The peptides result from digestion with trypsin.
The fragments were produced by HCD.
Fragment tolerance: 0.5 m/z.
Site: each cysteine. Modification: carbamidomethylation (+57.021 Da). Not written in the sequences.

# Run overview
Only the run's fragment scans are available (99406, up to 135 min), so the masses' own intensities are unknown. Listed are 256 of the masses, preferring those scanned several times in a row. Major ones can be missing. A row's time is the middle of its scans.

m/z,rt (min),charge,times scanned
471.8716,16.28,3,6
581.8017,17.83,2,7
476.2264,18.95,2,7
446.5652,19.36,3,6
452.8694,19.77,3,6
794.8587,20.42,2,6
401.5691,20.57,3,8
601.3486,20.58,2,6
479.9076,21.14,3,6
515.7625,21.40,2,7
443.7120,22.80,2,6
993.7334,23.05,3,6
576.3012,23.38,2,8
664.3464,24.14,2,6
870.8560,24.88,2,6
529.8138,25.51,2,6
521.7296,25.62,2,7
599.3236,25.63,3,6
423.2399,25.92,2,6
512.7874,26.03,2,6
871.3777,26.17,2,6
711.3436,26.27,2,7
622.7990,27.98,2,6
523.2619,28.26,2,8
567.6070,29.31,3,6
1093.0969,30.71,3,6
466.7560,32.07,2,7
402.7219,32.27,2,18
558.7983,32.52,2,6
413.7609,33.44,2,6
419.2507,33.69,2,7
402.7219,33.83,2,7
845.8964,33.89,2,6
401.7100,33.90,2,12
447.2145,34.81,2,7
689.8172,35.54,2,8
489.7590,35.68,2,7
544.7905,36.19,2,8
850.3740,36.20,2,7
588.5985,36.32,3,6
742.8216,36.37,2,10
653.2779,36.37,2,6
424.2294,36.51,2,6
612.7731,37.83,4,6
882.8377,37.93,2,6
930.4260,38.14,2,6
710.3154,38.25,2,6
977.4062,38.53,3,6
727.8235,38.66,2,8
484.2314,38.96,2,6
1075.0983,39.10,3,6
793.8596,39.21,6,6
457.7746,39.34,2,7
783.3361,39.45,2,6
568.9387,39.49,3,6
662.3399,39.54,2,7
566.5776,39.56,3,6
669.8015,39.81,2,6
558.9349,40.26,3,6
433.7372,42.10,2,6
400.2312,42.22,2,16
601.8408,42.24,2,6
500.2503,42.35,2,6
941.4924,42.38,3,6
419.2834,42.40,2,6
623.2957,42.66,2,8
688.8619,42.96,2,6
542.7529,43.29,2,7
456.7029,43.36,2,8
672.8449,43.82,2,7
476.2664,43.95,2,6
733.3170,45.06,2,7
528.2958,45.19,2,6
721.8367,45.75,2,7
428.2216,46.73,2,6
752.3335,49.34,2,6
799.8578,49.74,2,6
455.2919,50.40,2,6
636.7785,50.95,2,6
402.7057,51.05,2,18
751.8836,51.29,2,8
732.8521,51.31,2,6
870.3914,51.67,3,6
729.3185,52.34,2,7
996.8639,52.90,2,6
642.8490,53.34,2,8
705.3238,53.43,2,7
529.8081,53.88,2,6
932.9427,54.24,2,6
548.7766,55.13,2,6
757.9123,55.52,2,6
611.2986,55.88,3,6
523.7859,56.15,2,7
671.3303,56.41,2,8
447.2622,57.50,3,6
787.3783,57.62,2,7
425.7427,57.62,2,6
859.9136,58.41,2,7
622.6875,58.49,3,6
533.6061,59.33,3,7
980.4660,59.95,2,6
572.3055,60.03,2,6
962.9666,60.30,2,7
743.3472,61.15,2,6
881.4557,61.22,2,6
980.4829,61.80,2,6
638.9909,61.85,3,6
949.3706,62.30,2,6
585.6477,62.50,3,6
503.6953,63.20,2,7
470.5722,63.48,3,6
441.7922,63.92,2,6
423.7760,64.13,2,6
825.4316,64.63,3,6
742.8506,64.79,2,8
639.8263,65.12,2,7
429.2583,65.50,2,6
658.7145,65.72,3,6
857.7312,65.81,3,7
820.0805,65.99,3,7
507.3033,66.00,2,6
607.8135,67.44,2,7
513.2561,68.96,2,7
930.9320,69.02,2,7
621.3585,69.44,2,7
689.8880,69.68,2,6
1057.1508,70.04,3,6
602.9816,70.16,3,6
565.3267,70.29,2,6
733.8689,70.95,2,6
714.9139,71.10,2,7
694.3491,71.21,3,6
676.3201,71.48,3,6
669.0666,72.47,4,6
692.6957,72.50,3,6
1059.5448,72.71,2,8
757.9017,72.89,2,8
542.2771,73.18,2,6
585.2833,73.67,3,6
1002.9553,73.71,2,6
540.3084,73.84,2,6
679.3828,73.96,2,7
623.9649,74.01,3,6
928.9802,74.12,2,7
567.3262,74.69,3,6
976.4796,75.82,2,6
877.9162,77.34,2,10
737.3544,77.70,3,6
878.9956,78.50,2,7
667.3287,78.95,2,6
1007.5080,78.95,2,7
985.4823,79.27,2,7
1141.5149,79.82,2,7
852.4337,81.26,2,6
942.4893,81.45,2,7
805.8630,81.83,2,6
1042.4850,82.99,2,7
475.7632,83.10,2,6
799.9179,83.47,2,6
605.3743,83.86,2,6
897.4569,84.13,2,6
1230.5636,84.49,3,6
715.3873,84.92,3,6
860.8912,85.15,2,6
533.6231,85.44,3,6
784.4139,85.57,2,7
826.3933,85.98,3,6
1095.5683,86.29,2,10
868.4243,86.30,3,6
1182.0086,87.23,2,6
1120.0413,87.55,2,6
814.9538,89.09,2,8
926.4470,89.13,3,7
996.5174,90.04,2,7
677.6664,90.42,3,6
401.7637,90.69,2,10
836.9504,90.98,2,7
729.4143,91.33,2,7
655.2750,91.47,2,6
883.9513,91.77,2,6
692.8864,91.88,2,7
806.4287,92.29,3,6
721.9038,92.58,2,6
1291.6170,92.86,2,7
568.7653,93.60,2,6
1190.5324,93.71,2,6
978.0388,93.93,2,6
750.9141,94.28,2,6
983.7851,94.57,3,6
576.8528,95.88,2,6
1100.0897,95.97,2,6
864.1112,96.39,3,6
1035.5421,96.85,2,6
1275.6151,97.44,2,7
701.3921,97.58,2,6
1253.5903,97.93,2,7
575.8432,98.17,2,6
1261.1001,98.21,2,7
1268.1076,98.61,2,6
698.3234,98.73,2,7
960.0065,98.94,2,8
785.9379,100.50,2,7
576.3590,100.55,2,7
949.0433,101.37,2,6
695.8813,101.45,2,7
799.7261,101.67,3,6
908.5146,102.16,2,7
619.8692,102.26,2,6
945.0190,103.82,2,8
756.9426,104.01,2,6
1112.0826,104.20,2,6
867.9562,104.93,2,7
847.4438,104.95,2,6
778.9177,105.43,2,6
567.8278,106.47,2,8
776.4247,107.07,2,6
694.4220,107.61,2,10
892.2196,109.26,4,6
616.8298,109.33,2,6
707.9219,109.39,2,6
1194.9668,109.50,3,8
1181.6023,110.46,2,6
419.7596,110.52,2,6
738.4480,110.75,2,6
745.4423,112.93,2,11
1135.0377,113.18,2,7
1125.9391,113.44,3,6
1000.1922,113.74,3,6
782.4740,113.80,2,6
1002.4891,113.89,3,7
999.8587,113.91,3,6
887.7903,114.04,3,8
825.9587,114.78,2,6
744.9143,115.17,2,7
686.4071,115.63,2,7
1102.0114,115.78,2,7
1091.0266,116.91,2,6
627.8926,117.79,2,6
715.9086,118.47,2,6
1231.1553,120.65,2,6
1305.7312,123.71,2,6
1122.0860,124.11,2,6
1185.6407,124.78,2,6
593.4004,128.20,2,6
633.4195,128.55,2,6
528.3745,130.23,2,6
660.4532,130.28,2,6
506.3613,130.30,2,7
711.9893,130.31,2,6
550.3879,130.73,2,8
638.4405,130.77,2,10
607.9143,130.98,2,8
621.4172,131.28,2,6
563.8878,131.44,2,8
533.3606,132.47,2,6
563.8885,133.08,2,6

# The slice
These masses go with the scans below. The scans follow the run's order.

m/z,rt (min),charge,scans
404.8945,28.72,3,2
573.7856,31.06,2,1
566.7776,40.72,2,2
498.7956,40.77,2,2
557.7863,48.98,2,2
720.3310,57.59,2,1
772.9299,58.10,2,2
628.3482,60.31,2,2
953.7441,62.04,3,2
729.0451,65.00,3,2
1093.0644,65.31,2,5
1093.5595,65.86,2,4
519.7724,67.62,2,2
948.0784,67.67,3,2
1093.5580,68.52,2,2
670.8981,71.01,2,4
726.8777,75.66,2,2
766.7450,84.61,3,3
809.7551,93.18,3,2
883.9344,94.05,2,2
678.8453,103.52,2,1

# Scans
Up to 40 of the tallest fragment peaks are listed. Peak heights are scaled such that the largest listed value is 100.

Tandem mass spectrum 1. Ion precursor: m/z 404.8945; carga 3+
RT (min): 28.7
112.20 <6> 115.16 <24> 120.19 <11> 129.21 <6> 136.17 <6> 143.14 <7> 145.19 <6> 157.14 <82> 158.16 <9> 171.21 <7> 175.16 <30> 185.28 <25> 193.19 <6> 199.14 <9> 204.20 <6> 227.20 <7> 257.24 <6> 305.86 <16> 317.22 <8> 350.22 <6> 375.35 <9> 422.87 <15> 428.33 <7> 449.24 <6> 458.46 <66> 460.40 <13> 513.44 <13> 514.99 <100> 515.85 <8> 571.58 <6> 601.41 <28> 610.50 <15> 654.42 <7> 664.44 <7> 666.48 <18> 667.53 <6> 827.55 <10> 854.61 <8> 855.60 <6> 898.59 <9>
Fragment annotation:
| m/z | ion |
|---|---|
| 514.99 | y9++ |
| 157.14 | a2 or y1-H2O |
| 458.46 | y8++ |
| 175.16 | y1 |
| 601.41 | y5 |
| 185.28 | b2 |
| 422.87 | y7++ |
| 827.55 | y7-NH3 |
| 375.35 | y3 |
| 898.59 | y8-NH3 |
| 571.58 | y10++ |
First choice: ALIASRPEAER
Reliability: firm

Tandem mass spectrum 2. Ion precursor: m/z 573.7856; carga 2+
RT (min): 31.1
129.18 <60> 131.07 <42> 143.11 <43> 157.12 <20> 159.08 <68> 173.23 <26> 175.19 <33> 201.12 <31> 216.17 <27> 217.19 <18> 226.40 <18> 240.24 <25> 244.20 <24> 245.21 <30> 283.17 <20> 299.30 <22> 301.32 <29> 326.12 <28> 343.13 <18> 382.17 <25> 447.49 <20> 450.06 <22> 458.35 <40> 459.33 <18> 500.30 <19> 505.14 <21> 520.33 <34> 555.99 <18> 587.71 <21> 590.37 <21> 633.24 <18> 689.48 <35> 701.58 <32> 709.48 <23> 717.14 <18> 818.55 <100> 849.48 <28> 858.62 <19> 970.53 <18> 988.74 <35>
Fragment annotation:
| m/z | ion |
|---|---|
| 818.55 | y7 |
| 159.08 | b2 |
| 129.18 | y1-H2O |
| 131.07 | a2 |
| 458.35 | b5 |
| 689.48 | y6 |
| 988.74 | y9 |
| 301.32 | a4 |
| 216.17 | b3 |
| 590.37 | y5 |
| 970.53 | y9-H2O |
First choice: SAGIEVEDAQK
Reliability: firm

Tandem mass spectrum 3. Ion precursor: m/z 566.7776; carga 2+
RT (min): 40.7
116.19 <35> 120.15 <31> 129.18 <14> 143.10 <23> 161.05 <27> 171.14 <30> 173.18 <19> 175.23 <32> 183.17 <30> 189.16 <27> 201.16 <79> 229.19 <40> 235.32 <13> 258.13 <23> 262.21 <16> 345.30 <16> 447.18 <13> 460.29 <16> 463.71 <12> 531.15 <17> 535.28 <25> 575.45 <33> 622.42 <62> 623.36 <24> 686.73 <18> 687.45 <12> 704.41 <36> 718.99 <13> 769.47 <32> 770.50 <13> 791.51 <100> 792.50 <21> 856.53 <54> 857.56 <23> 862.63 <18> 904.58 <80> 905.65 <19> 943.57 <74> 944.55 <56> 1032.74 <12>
Fragment annotation:
| m/z | ion |
|---|---|
| 791.51 | y7 |
| 904.58 | y8 |
| 201.16 | a2 |
| 229.19 | b2 |
| 704.41 | y6 |
| 575.45 | y5 |
| 175.23 | y1 |
| 792.50 | y7 isotope |
| 905.65 | y8 isotope |
| 460.29 | y4 |
| 345.30 | y3 |
| 687.45 | y6-NH3 |
First choice: EVLSEDDVAR
Reliability: firm

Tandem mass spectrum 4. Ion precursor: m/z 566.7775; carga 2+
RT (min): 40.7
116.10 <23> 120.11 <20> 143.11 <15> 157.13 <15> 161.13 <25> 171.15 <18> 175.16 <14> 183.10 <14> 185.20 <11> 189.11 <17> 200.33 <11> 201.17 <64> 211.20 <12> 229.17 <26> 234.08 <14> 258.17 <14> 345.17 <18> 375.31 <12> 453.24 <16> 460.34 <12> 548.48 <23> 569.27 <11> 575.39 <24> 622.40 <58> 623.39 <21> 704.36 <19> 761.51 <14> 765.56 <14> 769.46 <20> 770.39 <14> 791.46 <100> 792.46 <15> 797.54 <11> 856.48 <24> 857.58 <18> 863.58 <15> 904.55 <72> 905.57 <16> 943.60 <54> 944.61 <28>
The same precursor as scan 3 and at about the same time. Recurring here: that scan's b2, y1, y3, y4, y5, y6, y7 and y8.
Fragment annotation:
| m/z | ion |
|---|---|
| 791.46 | y7 |
| 904.55 | y8 |
| 201.17 | a2 |
| 229.17 | b2 |
| 575.39 | y5 |
| 704.36 | y6 |
| 345.17 | y3 |
| 905.57 | y8 isotope |
| 792.46 | y7 isotope |
| 157.13 | y1-H2O |
| 175.16 | y1 |
| 211.20 | b2-H2O |
| 460.34 | y4 |
First choice: EVLSEDDVAR
Reliability: firm

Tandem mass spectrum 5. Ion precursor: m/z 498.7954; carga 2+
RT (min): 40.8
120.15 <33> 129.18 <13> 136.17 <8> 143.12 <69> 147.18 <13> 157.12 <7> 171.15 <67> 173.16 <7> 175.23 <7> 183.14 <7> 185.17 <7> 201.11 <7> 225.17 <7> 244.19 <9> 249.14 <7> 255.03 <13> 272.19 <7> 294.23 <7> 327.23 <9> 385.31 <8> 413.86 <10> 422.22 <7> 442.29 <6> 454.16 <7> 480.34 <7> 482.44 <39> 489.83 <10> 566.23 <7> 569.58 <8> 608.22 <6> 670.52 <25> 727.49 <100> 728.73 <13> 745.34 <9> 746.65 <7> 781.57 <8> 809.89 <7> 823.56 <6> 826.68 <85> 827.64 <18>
Fragment annotation:
| m/z | ion |
|---|---|
| 727.49 | y8 |
| 826.68 | y9 |
| 143.12 | a2 |
| 171.15 | b2 |
| 670.52 | y7 |
| 827.64 | y9 isotope |
| 129.18 | y1-H2O |
| 147.18 | y1 |
| 413.86 | y9++ |
| 489.83 | p-H2O++ |
| 327.23 | b4 |
| 442.29 | y10++ |
First choice: LGVGQAPAVGK
Reliability: fair

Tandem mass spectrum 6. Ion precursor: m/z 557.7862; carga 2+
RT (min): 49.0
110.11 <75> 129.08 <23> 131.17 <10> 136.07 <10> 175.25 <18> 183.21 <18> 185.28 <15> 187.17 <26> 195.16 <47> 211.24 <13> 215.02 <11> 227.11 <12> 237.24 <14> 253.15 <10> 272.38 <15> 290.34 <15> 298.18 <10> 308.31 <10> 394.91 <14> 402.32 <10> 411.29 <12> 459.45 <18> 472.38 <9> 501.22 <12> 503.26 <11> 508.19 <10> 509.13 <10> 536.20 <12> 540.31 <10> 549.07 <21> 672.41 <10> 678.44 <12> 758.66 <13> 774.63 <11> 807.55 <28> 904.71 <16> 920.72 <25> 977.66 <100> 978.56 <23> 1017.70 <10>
Fragment annotation:
| m/z | ion |
|---|---|
| 977.66 | y8 |
| 195.16 | b2 |
| 807.55 | y6 |
| 920.72 | y7 |
| 978.56 | y8 isotope |
| 549.07 | p-H2O++ |
| 175.25 | y1 |
| 290.34 | b3-H2O |
| 678.44 | y5 |
| 308.31 | b3 |
| 402.32 | y3 |
First choice: HGIEFENLR
Reliability: firm

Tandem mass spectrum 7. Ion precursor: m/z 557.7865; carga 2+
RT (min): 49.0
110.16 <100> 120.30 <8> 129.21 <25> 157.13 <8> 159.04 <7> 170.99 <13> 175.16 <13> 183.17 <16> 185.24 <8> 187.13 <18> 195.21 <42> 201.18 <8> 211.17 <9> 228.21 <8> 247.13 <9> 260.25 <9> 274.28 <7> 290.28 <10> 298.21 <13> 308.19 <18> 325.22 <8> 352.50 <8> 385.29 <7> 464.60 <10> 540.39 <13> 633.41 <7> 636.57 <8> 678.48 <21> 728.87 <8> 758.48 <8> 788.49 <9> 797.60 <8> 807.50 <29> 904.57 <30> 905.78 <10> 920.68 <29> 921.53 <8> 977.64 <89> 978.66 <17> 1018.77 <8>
The same precursor as scan 6 and at about the same time. Shared peaks include that scan's b2, b3, y1, y5, y6, y7 and y8.
Fragment annotation:
| m/z | ion |
|---|---|
| 977.64 | y8 |
| 195.21 | b2 |
| 807.50 | y6 |
| 920.68 | y7 |
| 678.48 | y5 |
| 308.19 | b3 |
| 978.66 | y8 isotope |
| 175.16 | y1 |
| 290.28 | b3-H2O |
| 120.30 | Imm-F |
| 157.13 | y1-H2O |
| 921.53 | y7 isotope |
| 385.29 | y3-NH3 |
First choice: HGIEFENLR
Reliability: firm

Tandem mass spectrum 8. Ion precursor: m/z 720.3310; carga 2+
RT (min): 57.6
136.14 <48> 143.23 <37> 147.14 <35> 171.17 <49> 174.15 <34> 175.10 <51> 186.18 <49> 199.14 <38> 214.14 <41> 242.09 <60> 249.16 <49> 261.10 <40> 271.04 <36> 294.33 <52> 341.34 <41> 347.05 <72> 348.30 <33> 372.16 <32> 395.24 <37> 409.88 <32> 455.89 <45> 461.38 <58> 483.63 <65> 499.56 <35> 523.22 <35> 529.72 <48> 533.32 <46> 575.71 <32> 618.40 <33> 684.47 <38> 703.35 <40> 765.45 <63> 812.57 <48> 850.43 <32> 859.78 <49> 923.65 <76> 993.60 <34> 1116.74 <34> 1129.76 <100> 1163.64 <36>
Fragment annotation:
| m/z | ion |
|---|---|
| 923.65 | y8 |
| 347.05 | y3 |
| 242.09 | b3 |
| 175.10 | y1 |
| 171.17 | b2 |
| 533.32 | y5 |
| 214.14 | a3 |
| 143.23 | a2 |
First choice: VAAFQEFNGEGDR
Reliability: good

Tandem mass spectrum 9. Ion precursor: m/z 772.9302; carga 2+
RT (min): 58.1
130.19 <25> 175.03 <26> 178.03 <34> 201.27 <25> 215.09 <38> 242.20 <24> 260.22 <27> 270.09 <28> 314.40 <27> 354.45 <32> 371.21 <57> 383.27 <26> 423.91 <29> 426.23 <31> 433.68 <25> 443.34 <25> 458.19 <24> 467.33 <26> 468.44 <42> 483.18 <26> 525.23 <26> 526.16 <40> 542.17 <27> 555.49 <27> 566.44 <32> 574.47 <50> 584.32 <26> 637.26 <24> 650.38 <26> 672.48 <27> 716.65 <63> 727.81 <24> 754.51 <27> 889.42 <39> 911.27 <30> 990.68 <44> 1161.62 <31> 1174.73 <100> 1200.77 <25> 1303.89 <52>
Fragment annotation:
| m/z | ion |
|---|---|
| 1174.73 | y11 |
| 716.65 | y13++ |
| 371.21 | b3 |
| 1303.89 | y12 |
| 574.47 | y5 |
| 990.68 | y9 |
| 889.42 | y8 |
| 672.48 | y6-NH3 |
| 555.49 | b5 |
| 467.33 | b4-NH3 |
| 130.19 | y1-NH3 |
| 201.27 | y2-NH3 |
| 443.34 | y4-H2O |
| 242.20 | b2 |
First choice: LKELATSLDIDQAK
Reliability: good

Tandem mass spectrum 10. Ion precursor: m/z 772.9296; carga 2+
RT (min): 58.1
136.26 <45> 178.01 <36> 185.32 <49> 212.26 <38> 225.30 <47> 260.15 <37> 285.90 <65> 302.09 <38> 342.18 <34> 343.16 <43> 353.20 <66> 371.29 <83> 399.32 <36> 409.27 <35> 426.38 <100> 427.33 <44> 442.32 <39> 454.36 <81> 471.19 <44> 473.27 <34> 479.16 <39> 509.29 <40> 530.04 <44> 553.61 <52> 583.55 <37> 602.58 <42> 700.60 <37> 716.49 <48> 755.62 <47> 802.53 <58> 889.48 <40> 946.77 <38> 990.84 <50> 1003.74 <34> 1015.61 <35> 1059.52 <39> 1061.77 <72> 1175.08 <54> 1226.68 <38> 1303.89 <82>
The same precursor as scan 9 and at about the same time. Recurring here: that scan's b3, y8, y9, y11, y12 and y13++.
Fragment annotation:
| m/z | ion |
|---|---|
| 371.29 | b3 |
| 1303.89 | y12 |
| 1061.77 | y10 |
| 802.53 | y7 |
| 1175.08 | y11 |
| 990.84 | y9 |
| 716.49 | y13++ |
| 225.30 | b2-NH3 |
| 889.48 | y8 |
First choice: LKELATSLDIDQAK
Reliability: firm

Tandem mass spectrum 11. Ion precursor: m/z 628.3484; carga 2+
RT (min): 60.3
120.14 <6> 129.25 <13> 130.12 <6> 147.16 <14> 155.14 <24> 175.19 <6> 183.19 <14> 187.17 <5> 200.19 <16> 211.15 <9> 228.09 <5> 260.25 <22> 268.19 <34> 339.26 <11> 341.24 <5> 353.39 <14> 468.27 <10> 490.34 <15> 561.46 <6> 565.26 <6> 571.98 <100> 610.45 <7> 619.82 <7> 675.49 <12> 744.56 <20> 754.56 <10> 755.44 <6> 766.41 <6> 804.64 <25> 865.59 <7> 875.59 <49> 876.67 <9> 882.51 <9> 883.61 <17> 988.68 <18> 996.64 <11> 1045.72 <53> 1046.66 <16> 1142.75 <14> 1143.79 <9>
Fragment annotation:
| m/z | ion |
|---|---|
| 571.98 | y11++ |
| 1045.72 | y10 |
| 875.59 | y8 |
| 268.19 | b3 |
| 804.64 | y7 |
| 260.25 | y2 |
| 988.68 | y9 |
| 1046.66 | y10 isotope |
| 490.34 | y4 |
| 147.16 | y1 |
| 183.19 | a2 |
| 1142.75 | y11 |
| 353.39 | a4 |
| 129.25 | y1-H2O |
| 675.49 | y6 |
| 996.64 | b10 |
| 1143.79 | y11 isotope |
| 876.67 | y8 isotope |
| 211.15 | b2 |
| 766.41 | b8 |
| 561.46 | y5 |
First choice: IPGLAENATELK
Reliability: firm

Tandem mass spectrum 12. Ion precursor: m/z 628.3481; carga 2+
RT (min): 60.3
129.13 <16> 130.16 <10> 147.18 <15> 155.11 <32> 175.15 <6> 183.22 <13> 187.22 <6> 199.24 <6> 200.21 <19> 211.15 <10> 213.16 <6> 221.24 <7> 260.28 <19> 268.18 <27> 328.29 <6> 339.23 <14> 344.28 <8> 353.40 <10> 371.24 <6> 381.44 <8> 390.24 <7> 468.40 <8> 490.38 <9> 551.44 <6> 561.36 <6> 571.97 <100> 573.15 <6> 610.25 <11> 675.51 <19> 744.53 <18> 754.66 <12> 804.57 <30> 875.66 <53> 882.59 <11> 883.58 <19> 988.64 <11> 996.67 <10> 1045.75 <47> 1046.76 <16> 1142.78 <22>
Same precursor as scan 11 and at about the same time. The peaks in common include scan 11's y5, y6, y7, y8, y9, y10, y11 and y11++.
Fragment annotation:
| m/z | ion |
|---|---|
| 571.97 | y11++ |
| 875.66 | y8 |
| 1045.75 | y10 |
| 804.57 | y7 |
| 268.18 | b3 |
| 1142.78 | y11 |
| 675.51 | y6 |
| 260.28 | y2 |
| 1046.76 | y10 isotope |
| 147.18 | y1 |
| 183.22 | a2 |
| 988.64 | y9 |
| 353.40 | a4 |
| 996.67 | b10 |
| 211.15 | b2 |
| 490.38 | y4 |
| 381.44 | b4 |
| 561.36 | y5 |
| 371.24 | y3-H2O |
First choice: IPGLAENATELK
Reliability: firm

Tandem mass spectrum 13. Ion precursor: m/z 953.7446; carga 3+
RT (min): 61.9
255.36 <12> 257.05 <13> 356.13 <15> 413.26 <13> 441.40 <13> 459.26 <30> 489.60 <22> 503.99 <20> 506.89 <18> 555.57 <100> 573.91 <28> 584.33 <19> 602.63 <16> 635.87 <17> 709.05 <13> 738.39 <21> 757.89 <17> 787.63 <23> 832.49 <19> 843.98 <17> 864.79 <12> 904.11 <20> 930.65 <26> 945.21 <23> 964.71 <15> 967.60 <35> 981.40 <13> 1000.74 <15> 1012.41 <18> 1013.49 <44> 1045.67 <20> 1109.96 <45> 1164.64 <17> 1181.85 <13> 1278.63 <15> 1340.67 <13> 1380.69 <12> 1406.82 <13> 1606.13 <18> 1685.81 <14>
Fragment annotation:
| m/z | ion |
|---|---|
| 555.57 | y11++ |
| 1109.96 | y11 |
| 787.63 | y8 |
| 506.89 | y10++ |
| 602.63 | y6 |
| 1278.63 | b22++ |
First choice: YDVYCYDM(ox)HNDAADPPQGQVTVAGR with an M+1 precursor
Reliability: good

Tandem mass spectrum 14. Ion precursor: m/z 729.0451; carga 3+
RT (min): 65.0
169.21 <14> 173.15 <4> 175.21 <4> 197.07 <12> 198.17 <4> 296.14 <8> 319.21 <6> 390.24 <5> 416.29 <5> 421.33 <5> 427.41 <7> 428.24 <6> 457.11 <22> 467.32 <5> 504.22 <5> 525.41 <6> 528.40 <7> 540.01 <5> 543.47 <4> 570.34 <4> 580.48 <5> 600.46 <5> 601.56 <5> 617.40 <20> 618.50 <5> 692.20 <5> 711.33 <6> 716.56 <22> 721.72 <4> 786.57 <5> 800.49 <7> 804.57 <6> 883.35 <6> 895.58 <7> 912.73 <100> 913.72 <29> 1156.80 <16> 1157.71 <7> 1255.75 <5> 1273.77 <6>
Fragment annotation:
| m/z | ion |
|---|---|
| 912.73 | y9 |
| 913.72 | y9 isotope |
| 457.11 | y9++ or b5 |
| 716.56 | y7 |
| 617.40 | y6 |
| 1156.80 | b13-H2O |
| 528.40 | b6 |
| 895.58 | y9-NH3 |
| 1157.71 | b13-H2O isotope |
| 800.49 | b9 |
| 319.21 | y3 |
| 1273.77 | b14 |
| 618.50 | y6 isotope |
| 390.24 | y4 |
| 600.46 | y6-NH3 |
| 504.22 | y5 |
| 1255.75 | b14-H2O |
| 175.21 | y1 |
First choice: LGGQTASGQTADSVPVVLNASGR
Reliability: good

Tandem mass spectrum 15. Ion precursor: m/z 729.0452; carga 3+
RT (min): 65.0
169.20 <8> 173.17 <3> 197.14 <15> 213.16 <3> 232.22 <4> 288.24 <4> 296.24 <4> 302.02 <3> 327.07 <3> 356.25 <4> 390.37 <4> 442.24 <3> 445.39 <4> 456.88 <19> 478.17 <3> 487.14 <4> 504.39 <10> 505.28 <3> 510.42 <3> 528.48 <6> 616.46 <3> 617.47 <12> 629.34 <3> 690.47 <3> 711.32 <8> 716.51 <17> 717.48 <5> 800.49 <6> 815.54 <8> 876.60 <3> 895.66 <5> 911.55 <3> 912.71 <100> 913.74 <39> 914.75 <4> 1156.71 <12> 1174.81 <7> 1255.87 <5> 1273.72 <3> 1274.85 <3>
The same precursor as scan 14 and at about the same time. Shared peaks include scan 14's b6, b9, b14, y4, y5, y6, y7 and y9.
Fragment annotation:
| m/z | ion |
|---|---|
| 912.71 | y9 |
| 913.74 | y9 isotope |
| 456.88 | y9++ |
| 716.51 | y7 |
| 1156.71 | b13-H2O |
| 617.47 | y6 |
| 504.39 | y5 |
| 815.54 | y8 |
| 800.49 | b9 |
| 528.48 | b6 |
| 717.48 | y7 isotope |
| 895.66 | y9-NH3 |
| 232.22 | y2 |
| 390.37 | y4 |
| 356.25 | b4 |
| 505.28 | y5 isotope |
| 510.42 | b6-H2O |
| 1273.72 | b14 |
| 1274.85 | b14 isotope |
First choice: LGGQTASGQTADSVPVVLNASGR
Reliability: firm

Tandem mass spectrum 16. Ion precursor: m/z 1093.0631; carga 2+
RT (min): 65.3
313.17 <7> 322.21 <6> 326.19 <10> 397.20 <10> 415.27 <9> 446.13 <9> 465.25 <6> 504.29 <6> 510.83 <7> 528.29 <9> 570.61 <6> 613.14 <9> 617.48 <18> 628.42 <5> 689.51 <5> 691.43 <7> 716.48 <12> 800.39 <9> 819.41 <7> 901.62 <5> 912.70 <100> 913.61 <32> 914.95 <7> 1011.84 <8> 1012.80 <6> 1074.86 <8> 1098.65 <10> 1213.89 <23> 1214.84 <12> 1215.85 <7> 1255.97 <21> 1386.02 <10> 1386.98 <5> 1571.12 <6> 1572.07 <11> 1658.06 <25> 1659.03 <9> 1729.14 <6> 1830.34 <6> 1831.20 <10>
The same neutral mass as scan 14, at another charge and at about the same time. The peaks in common include that scan's b6, b9, y5, y6, y7 and y9.
Fragment annotation:
| m/z | ion |
|---|---|
| 912.70 | y9 |
| 913.61 | y9 isotope |
| 1658.06 | y17 |
| 1213.89 | y12 |
| 617.48 | y6 |
| 716.48 | y7 |
| 1214.84 | y12 isotope |
| 1386.02 | y14 |
| 1098.65 | y11 |
| 800.39 | b9 |
| 528.29 | b6 |
| 1659.03 | y17 isotope |
| 1011.84 | y10 |
| 504.29 | y5 |
| 1571.12 | y16 |
| 1729.14 | y18 |
| 1012.80 | y10 isotope |
| 1386.98 | y14 isotope |
| 901.62 | b10 |
First choice: LGGQTASGQTADSVPVVLNASGR
Reliability: firm

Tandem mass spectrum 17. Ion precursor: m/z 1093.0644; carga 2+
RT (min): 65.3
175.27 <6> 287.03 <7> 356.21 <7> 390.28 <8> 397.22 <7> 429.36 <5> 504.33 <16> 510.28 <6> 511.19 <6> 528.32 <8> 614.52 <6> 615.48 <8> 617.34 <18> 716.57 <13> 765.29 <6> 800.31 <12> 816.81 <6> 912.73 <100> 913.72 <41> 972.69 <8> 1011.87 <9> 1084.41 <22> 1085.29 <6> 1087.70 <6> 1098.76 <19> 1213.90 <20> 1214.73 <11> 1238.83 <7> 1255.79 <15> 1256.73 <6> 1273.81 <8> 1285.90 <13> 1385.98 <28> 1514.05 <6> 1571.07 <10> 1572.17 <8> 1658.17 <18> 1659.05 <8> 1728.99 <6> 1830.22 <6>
The same neutral mass as scan 15, in a different charge state and at about the same time. The peaks in common include scan 15's b6, b9, b14, y4, y5, y6, y7 and y9.
Fragment annotation:
| m/z | ion |
|---|---|
| 912.73 | y9 |
| 913.72 | y9 isotope |
| 1385.98 | y14 |
| 1084.41 | p-H2O++ |
| 1213.90 | y12 |
| 1098.76 | y11 |
| 617.34 | y6 |
| 1658.17 | y17 |
| 504.33 | y5 |
| 1255.79 | b14-H2O |
| 716.57 | y7 |
| 800.31 | b9 |
| 1214.73 | y12 isotope |
| 1571.07 | y16 |
| 1011.87 | y10 |
| 1273.81 | b14 |
| 972.69 | b11 |
| 390.28 | y4 |
| 528.32 | b6 |
| 615.48 | b7 |
| 1659.05 | y17 isotope |
| 1572.17 | y16 isotope |
| 356.21 | b4 |
| 175.27 | y1 |
| 510.28 | b6-H2O |
| 1830.22 | y19 |
| 1728.99 | y18 |
| 1087.70 | b12 |
| 1514.05 | y15 |
| 429.36 | a5 |
First choice: LGGQTASGQTADSVPVVLNASGR
Reliability: firm

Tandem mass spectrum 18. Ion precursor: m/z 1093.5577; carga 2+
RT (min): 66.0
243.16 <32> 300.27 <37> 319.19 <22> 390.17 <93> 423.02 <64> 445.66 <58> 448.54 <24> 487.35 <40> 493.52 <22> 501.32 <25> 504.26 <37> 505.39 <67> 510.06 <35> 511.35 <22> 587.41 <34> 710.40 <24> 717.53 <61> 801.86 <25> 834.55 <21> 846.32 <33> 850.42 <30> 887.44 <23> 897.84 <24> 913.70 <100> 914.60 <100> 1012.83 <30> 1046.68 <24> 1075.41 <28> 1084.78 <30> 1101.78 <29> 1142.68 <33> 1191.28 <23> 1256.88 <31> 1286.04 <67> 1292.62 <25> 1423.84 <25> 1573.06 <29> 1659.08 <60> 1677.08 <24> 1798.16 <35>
Fragment annotation:
| m/z | ion |
|---|---|
| 913.70 | y9 |
| 390.17 | y4 |
| 505.39 | y5 |
| 1286.04 | y13 |
| 717.53 | y7 |
| 1659.08 | y17 |
| 587.41 | a7 |
| 1012.83 | y10 |
| 1084.78 | p-H2O++ |
| 511.35 | b6-NH3 |
| 319.19 | y3 |
First choice: LGGQTASGQTADSVPVVLN(deam)ASGR
Reliability: good

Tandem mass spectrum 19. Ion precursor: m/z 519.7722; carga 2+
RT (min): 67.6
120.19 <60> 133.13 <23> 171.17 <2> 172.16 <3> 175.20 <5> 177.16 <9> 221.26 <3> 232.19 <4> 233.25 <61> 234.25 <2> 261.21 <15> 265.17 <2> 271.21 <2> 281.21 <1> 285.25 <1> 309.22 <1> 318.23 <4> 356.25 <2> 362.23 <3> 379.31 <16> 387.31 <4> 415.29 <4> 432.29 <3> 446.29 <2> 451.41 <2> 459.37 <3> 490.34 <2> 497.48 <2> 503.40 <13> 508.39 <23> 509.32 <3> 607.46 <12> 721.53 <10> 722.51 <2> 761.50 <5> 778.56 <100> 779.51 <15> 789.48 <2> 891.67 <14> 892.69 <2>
Fragment annotation:
| m/z | ion |
|---|---|
| 778.56 | y7 |
| 233.25 | a2 |
| 508.39 | y4 |
| 379.31 | y3 |
| 779.51 | y7 isotope |
| 261.21 | b2 |
| 891.67 | y8 |
| 503.40 | a5 |
| 607.46 | y5 |
| 721.53 | y6 |
| 175.20 | y1 |
| 761.50 | y7-NH3 |
| 232.19 | y2 |
| 318.23 | b3 |
| 415.29 | b4-NH3 |
| 362.23 | y3-NH3 |
| 432.29 | b4 |
| 509.32 | y4 isotope |
| 490.34 | y4-H2O |
| 892.69 | y8 isotope |
| 722.51 | y6 isotope |
| 789.48 | b7-H2O |
First choice: FLGNVEFGR
Reliability: firm

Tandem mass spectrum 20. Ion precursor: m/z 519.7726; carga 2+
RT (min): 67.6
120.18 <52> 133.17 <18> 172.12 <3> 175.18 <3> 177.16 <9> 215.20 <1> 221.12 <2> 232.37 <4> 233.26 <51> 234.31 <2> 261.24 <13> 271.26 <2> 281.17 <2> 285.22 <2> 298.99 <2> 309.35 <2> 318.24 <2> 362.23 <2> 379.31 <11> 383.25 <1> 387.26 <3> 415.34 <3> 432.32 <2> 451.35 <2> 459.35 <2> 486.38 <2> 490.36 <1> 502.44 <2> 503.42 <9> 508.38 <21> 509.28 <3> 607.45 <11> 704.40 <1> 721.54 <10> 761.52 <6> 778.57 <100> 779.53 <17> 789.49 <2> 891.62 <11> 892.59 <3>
The same precursor as scan 19 and at about the same time. The peaks in common include scan 19's y1, y2, y3, y4, y5, y6, y7 and y8.
Fragment annotation:
| m/z | ion |
|---|---|
| 778.57 | y7 |
| 233.26 | a2 |
| 508.38 | y4 |
| 779.53 | y7 isotope |
| 261.24 | b2 |
| 607.45 | y5 |
| 379.31 | y3 |
| 891.62 | y8 |
| 721.54 | y6 |
| 503.42 | a5 |
| 761.52 | y7-NH3 |
| 232.37 | y2 |
| 175.18 | y1 |
| 415.34 | b4-NH3 |
| 509.28 | y4 isotope |
| 892.59 | y8 isotope |
| 318.24 | b3 |
| 362.23 | y3-NH3 |
| 789.49 | b7-H2O |
| 432.32 | b4 |
| 490.36 | y4-H2O |
First choice: FLGNVEFGR
Reliability: firm

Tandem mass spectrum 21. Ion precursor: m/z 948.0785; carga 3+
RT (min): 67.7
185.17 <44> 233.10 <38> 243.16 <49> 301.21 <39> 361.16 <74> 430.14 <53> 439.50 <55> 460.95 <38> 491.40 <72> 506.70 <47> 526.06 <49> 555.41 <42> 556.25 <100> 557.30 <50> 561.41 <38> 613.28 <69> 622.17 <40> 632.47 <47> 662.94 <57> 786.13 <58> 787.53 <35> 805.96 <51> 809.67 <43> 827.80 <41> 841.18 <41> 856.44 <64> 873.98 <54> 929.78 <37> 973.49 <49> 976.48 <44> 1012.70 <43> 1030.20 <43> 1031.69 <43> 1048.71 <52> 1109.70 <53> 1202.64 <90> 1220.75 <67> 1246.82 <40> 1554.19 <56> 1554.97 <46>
Fragment annotation:
| m/z | ion |
|---|---|
| 613.28 | y12++ |
| 1109.70 | y11 |
| 809.67 | b13++ |
| 1012.70 | y10 |
| 555.41 | y11++ |
| 622.17 | y18+++ |
| 787.53 | y8 |
First choice: YDVYCYDMHNDAADPPQGQVTVAGR
Reliability: good

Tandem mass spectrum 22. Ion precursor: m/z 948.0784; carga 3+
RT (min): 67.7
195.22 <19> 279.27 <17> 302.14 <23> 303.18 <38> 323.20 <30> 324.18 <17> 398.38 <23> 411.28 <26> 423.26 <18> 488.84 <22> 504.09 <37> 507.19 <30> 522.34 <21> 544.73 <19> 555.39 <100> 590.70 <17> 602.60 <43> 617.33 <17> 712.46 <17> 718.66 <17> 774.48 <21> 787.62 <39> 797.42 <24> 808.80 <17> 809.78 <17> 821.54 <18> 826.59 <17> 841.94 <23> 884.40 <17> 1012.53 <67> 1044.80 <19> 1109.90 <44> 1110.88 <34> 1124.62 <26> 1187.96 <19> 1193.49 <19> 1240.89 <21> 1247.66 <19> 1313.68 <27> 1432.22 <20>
The same precursor as scan 21 and at about the same time. Shared peaks include scan 21's b13++, y8, y10, y11 and y11++.
Fragment annotation:
| m/z | ion |
|---|---|
| 555.39 | y11++ |
| 1012.53 | y10 |
| 1109.90 | y11 |
| 602.60 | y6 |
| 787.62 | y8 |
| 303.18 | y3 |
| 1110.88 | y11 isotope |
| 507.19 | y10++ |
| 302.14 | y6++ |
| 774.48 | b12++ |
| 1247.66 | b9 |
| 809.78 | b13++ |
| 279.27 | b2 |
| 712.46 | y7-H2O |
First choice: YDVYCYDMHNDAADPPQGQVTVAGR
Reliability: good

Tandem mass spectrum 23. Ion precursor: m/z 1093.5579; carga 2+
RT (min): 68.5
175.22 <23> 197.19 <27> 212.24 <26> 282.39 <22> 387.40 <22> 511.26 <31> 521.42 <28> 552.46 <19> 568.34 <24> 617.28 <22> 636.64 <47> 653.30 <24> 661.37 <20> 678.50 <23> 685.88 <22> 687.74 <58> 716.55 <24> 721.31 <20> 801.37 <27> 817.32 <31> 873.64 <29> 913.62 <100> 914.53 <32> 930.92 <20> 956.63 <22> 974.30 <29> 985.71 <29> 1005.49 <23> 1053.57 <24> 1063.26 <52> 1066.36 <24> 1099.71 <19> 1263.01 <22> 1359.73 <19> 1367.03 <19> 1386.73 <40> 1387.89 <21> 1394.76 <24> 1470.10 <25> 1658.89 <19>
Fragment annotation: none
First choice: not identified

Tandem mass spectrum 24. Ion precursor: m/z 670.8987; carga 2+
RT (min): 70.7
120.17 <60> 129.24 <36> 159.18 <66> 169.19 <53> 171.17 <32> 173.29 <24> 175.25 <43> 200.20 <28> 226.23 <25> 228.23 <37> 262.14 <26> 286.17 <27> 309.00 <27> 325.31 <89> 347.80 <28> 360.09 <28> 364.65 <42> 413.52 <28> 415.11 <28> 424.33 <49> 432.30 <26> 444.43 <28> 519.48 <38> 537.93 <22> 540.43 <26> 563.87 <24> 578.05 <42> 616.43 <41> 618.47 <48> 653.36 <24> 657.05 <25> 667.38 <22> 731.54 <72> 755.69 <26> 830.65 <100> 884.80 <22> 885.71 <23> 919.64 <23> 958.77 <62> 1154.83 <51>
Fragment annotation:
| m/z | ion |
|---|---|
| 830.65 | y8 |
| 731.54 | y7 |
| 159.18 | a2 |
| 958.77 | y9 |
| 169.19 | b2-H2O |
| 1154.83 | y11 |
| 618.47 | y6 |
| 175.25 | y1 |
| 578.05 | y11++ |
| 519.48 | y5 |
| 432.30 | y4 |
First choice: SVPVQVLVSTGVR
Reliability: firm

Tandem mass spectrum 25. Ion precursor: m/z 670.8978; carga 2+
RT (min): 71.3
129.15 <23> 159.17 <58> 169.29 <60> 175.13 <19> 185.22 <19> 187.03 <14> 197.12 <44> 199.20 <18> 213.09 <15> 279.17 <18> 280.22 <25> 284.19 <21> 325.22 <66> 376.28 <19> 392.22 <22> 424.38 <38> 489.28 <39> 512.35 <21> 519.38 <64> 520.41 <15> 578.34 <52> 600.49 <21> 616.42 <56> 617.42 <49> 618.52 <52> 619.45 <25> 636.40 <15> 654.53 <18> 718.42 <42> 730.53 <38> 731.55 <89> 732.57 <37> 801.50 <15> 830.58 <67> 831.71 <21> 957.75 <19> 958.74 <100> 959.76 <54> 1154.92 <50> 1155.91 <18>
The same precursor as scan 24. Recurring here: that scan's y1, y5, y6, y7, y8, y9, y11 and y11++.
Fragment annotation:
| m/z | ion |
|---|---|
| 958.74 | y9 |
| 731.55 | y7 |
| 830.58 | y8 |
| 519.38 | y5 |
| 169.29 | b2-H2O |
| 159.17 | a2 |
| 959.76 | y9 isotope |
| 578.34 | y11++ |
| 618.52 | y6 |
| 1154.92 | y11 |
| 732.57 | y7 isotope |
| 619.45 | y6 isotope |
| 831.71 | y8 isotope |
| 600.49 | y6-H2O |
| 284.19 | b3 |
| 175.13 | y1 |
| 1155.91 | y11 isotope |
| 520.41 | y5 isotope |
First choice: SVPVQVLVSTGVR
Reliability: firm

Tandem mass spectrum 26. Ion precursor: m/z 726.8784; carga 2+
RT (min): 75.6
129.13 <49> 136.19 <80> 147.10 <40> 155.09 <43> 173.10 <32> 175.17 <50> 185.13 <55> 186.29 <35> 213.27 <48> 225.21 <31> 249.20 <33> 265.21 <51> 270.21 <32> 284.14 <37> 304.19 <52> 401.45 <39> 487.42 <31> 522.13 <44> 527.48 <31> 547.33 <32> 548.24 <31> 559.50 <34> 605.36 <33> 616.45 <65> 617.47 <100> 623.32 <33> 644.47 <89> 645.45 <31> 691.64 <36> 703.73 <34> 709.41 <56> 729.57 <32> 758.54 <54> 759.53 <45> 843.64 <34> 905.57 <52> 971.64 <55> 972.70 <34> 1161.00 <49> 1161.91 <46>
Fragment annotation:
| m/z | ion |
|---|---|
| 616.45 | y6 |
| 265.21 | a2 |
| 175.17 | y1 |
| 559.50 | y5 |
| 843.64 | y8 |
| 729.57 | y7 |
First choice: YEGPYNLGVIATR
Reliability: firm

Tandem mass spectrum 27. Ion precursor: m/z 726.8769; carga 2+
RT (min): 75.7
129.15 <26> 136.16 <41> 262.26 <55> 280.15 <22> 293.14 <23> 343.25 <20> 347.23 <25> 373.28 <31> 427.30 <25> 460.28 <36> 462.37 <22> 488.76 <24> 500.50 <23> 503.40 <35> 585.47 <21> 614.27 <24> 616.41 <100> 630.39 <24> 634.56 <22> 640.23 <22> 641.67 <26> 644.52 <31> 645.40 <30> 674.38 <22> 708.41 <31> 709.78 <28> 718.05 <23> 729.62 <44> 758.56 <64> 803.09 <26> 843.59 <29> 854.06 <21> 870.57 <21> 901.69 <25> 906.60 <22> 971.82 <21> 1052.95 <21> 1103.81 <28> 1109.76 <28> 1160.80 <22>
Same precursor as scan 26 and at about the same time. Shared peaks include scan 26's y6, y7 and y8.
Fragment annotation:
| m/z | ion |
|---|---|
| 616.41 | y6 |
| 729.62 | y7 |
| 460.28 | y4 |
| 843.59 | y8 |
| 1103.81 | y10 |
| 347.23 | y3 |
| 293.14 | b2 |
| 718.05 | p-H2O++ |
| 1160.80 | y11 |
First choice: YEGPYNLGVIATR
Reliability: firm

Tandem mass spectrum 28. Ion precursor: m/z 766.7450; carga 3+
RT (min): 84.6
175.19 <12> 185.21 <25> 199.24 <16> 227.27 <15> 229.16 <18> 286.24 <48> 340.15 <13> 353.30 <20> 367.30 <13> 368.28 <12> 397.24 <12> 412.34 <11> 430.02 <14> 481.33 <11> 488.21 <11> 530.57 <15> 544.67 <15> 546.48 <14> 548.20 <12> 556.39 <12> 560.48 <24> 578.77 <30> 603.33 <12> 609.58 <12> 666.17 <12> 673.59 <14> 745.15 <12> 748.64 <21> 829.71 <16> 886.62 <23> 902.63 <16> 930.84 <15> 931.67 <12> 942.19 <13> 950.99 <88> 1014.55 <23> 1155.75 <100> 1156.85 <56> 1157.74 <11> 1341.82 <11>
Fragment annotation:
| m/z | ion |
|---|---|
| 1155.75 | y12 |
| 950.99 | y20++ |
| 1156.85 | y12 isotope |
| 286.24 | b3 |
| 578.77 | y12++ |
| 560.48 | y6 |
| 886.62 | y18++ |
| 829.71 | y17++ |
| 673.59 | y7 |
| 175.19 | y1 |
First choice: GDLLGANGGIFKPQGEALGAVASR
Reliability: good

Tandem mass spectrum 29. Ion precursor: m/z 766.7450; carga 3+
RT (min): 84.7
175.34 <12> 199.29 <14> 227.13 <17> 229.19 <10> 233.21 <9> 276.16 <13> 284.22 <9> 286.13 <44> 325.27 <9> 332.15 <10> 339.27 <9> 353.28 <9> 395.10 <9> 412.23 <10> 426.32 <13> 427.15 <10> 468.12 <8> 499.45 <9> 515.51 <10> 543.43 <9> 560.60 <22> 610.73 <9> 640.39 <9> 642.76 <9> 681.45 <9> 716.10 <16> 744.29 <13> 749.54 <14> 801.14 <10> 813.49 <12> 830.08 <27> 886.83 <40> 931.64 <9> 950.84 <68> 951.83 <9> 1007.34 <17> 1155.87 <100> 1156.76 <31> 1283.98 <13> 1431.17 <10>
Same precursor as scan 28 and at about the same time. Shared peaks include that scan's b3, y1, y6, y12, y18++ and y20++.
Fragment annotation:
| m/z | ion |
|---|---|
| 1155.87 | y12 |
| 950.84 | y20++ |
| 286.13 | b3 |
| 886.83 | y18++ |
| 1156.76 | y12 isotope |
| 560.60 | y6 |
| 1007.34 | y21++ |
| 716.10 | y14++ |
| 1283.98 | y13 |
| 175.34 | y1 |
| 813.49 | b17++ |
| 1431.17 | y14 |
| 801.14 | y16++ |
| 642.76 | y13++ |
| 543.43 | y6-NH3 |
| 681.45 | b8-NH3 |
First choice: GDLLGANGGIFKPQGEALGAVASR
Reliability: good

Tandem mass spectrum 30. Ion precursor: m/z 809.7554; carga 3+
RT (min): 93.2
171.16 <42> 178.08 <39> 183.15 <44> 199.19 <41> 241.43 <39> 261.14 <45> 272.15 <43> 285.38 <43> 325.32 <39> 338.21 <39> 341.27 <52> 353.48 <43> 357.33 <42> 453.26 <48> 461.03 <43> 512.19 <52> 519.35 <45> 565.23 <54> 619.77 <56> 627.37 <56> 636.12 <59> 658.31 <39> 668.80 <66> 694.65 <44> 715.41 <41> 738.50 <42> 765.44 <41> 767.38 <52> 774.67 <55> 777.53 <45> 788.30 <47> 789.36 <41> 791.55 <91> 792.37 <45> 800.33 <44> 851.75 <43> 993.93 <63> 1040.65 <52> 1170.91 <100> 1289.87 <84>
Fragment annotation:
| m/z | ion |
|---|---|
| 1289.87 | y11 |
| 767.38 | y7 |
| 788.30 | y14++ |
| 171.16 | b2 |
First choice: GLQAAGQVQTLAEYETVLEAAHK
Reliability: good

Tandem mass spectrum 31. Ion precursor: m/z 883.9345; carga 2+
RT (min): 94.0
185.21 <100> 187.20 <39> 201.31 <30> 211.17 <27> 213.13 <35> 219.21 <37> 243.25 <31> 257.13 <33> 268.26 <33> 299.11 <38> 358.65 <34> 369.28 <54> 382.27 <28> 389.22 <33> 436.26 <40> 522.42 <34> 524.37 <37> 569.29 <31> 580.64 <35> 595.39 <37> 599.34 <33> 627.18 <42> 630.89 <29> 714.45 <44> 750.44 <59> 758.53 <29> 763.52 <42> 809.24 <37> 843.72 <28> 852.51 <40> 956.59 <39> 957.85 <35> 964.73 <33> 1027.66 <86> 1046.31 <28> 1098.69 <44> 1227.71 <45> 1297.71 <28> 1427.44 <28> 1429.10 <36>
Fragment annotation:
| m/z | ion |
|---|---|
| 1027.66 | y9 |
| 1227.71 | y11 |
| 714.45 | y13++ |
| 1098.69 | y10 |
| 956.59 | y8 |
| 595.39 | y5 |
| 522.42 | b5-H2O |
| 243.25 | b2 |
First choice: IEPSLEAAFVDYGAER
Reliability: firm

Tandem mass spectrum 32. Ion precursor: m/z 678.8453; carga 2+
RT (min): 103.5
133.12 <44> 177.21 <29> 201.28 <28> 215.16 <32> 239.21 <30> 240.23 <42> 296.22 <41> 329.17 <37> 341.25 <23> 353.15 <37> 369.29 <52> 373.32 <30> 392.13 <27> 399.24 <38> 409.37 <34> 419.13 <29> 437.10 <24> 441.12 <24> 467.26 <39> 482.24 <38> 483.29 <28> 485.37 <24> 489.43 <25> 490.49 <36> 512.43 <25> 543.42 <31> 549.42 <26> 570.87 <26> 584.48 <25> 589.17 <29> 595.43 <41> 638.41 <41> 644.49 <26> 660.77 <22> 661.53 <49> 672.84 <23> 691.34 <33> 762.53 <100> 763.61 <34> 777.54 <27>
Fragment annotation:
| m/z | ion |
|---|---|
| 762.53 | y7 |
| 369.29 | b3 |
| 240.23 | b2 |
| 595.43 | b5 |
| 482.24 | b4 |
| 763.61 | y7 isotope |
| 691.34 | y6 |
| 489.43 | y4 |
| 341.25 | a3 |
First choice: (pyro)-QQELLAAMDQVK
Reliability: firm

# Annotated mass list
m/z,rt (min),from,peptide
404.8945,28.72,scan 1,ALIASRPEAER
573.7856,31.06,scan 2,SAGIEVEDAQK
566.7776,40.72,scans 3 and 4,EVLSEDDVAR
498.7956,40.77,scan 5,LGVGQAPAVGK (uncertain)
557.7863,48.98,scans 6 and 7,HGIEFENLR
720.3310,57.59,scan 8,VAAFQEFNGEGDR
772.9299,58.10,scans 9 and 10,LKELATSLDIDQAK
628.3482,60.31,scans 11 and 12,IPGLAENATELK
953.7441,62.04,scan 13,YDVYCYDM(ox)HNDAADPPQGQVTVAGR with an M+1 precursor
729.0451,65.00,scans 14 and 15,LGGQTASGQTADSVPVVLNASGR
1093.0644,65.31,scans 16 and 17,LGGQTASGQTADSVPVVLNASGR
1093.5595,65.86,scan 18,LGGQTASGQTADSVPVVLN(deam)ASGR
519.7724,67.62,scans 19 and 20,FLGNVEFGR
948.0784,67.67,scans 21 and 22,YDVYCYDMHNDAADPPQGQVTVAGR
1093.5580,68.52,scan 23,no label
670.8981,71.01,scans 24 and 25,SVPVQVLVSTGVR
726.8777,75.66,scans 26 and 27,YEGPYNLGVIATR
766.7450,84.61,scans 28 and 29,GDLLGANGGIFKPQGEALGAVASR
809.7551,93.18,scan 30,GLQAAGQVQTLAEYETVLEAAHK
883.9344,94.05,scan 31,IEPSLEAAFVDYGAER
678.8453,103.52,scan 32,(pyro)-QQELLAAMDQVK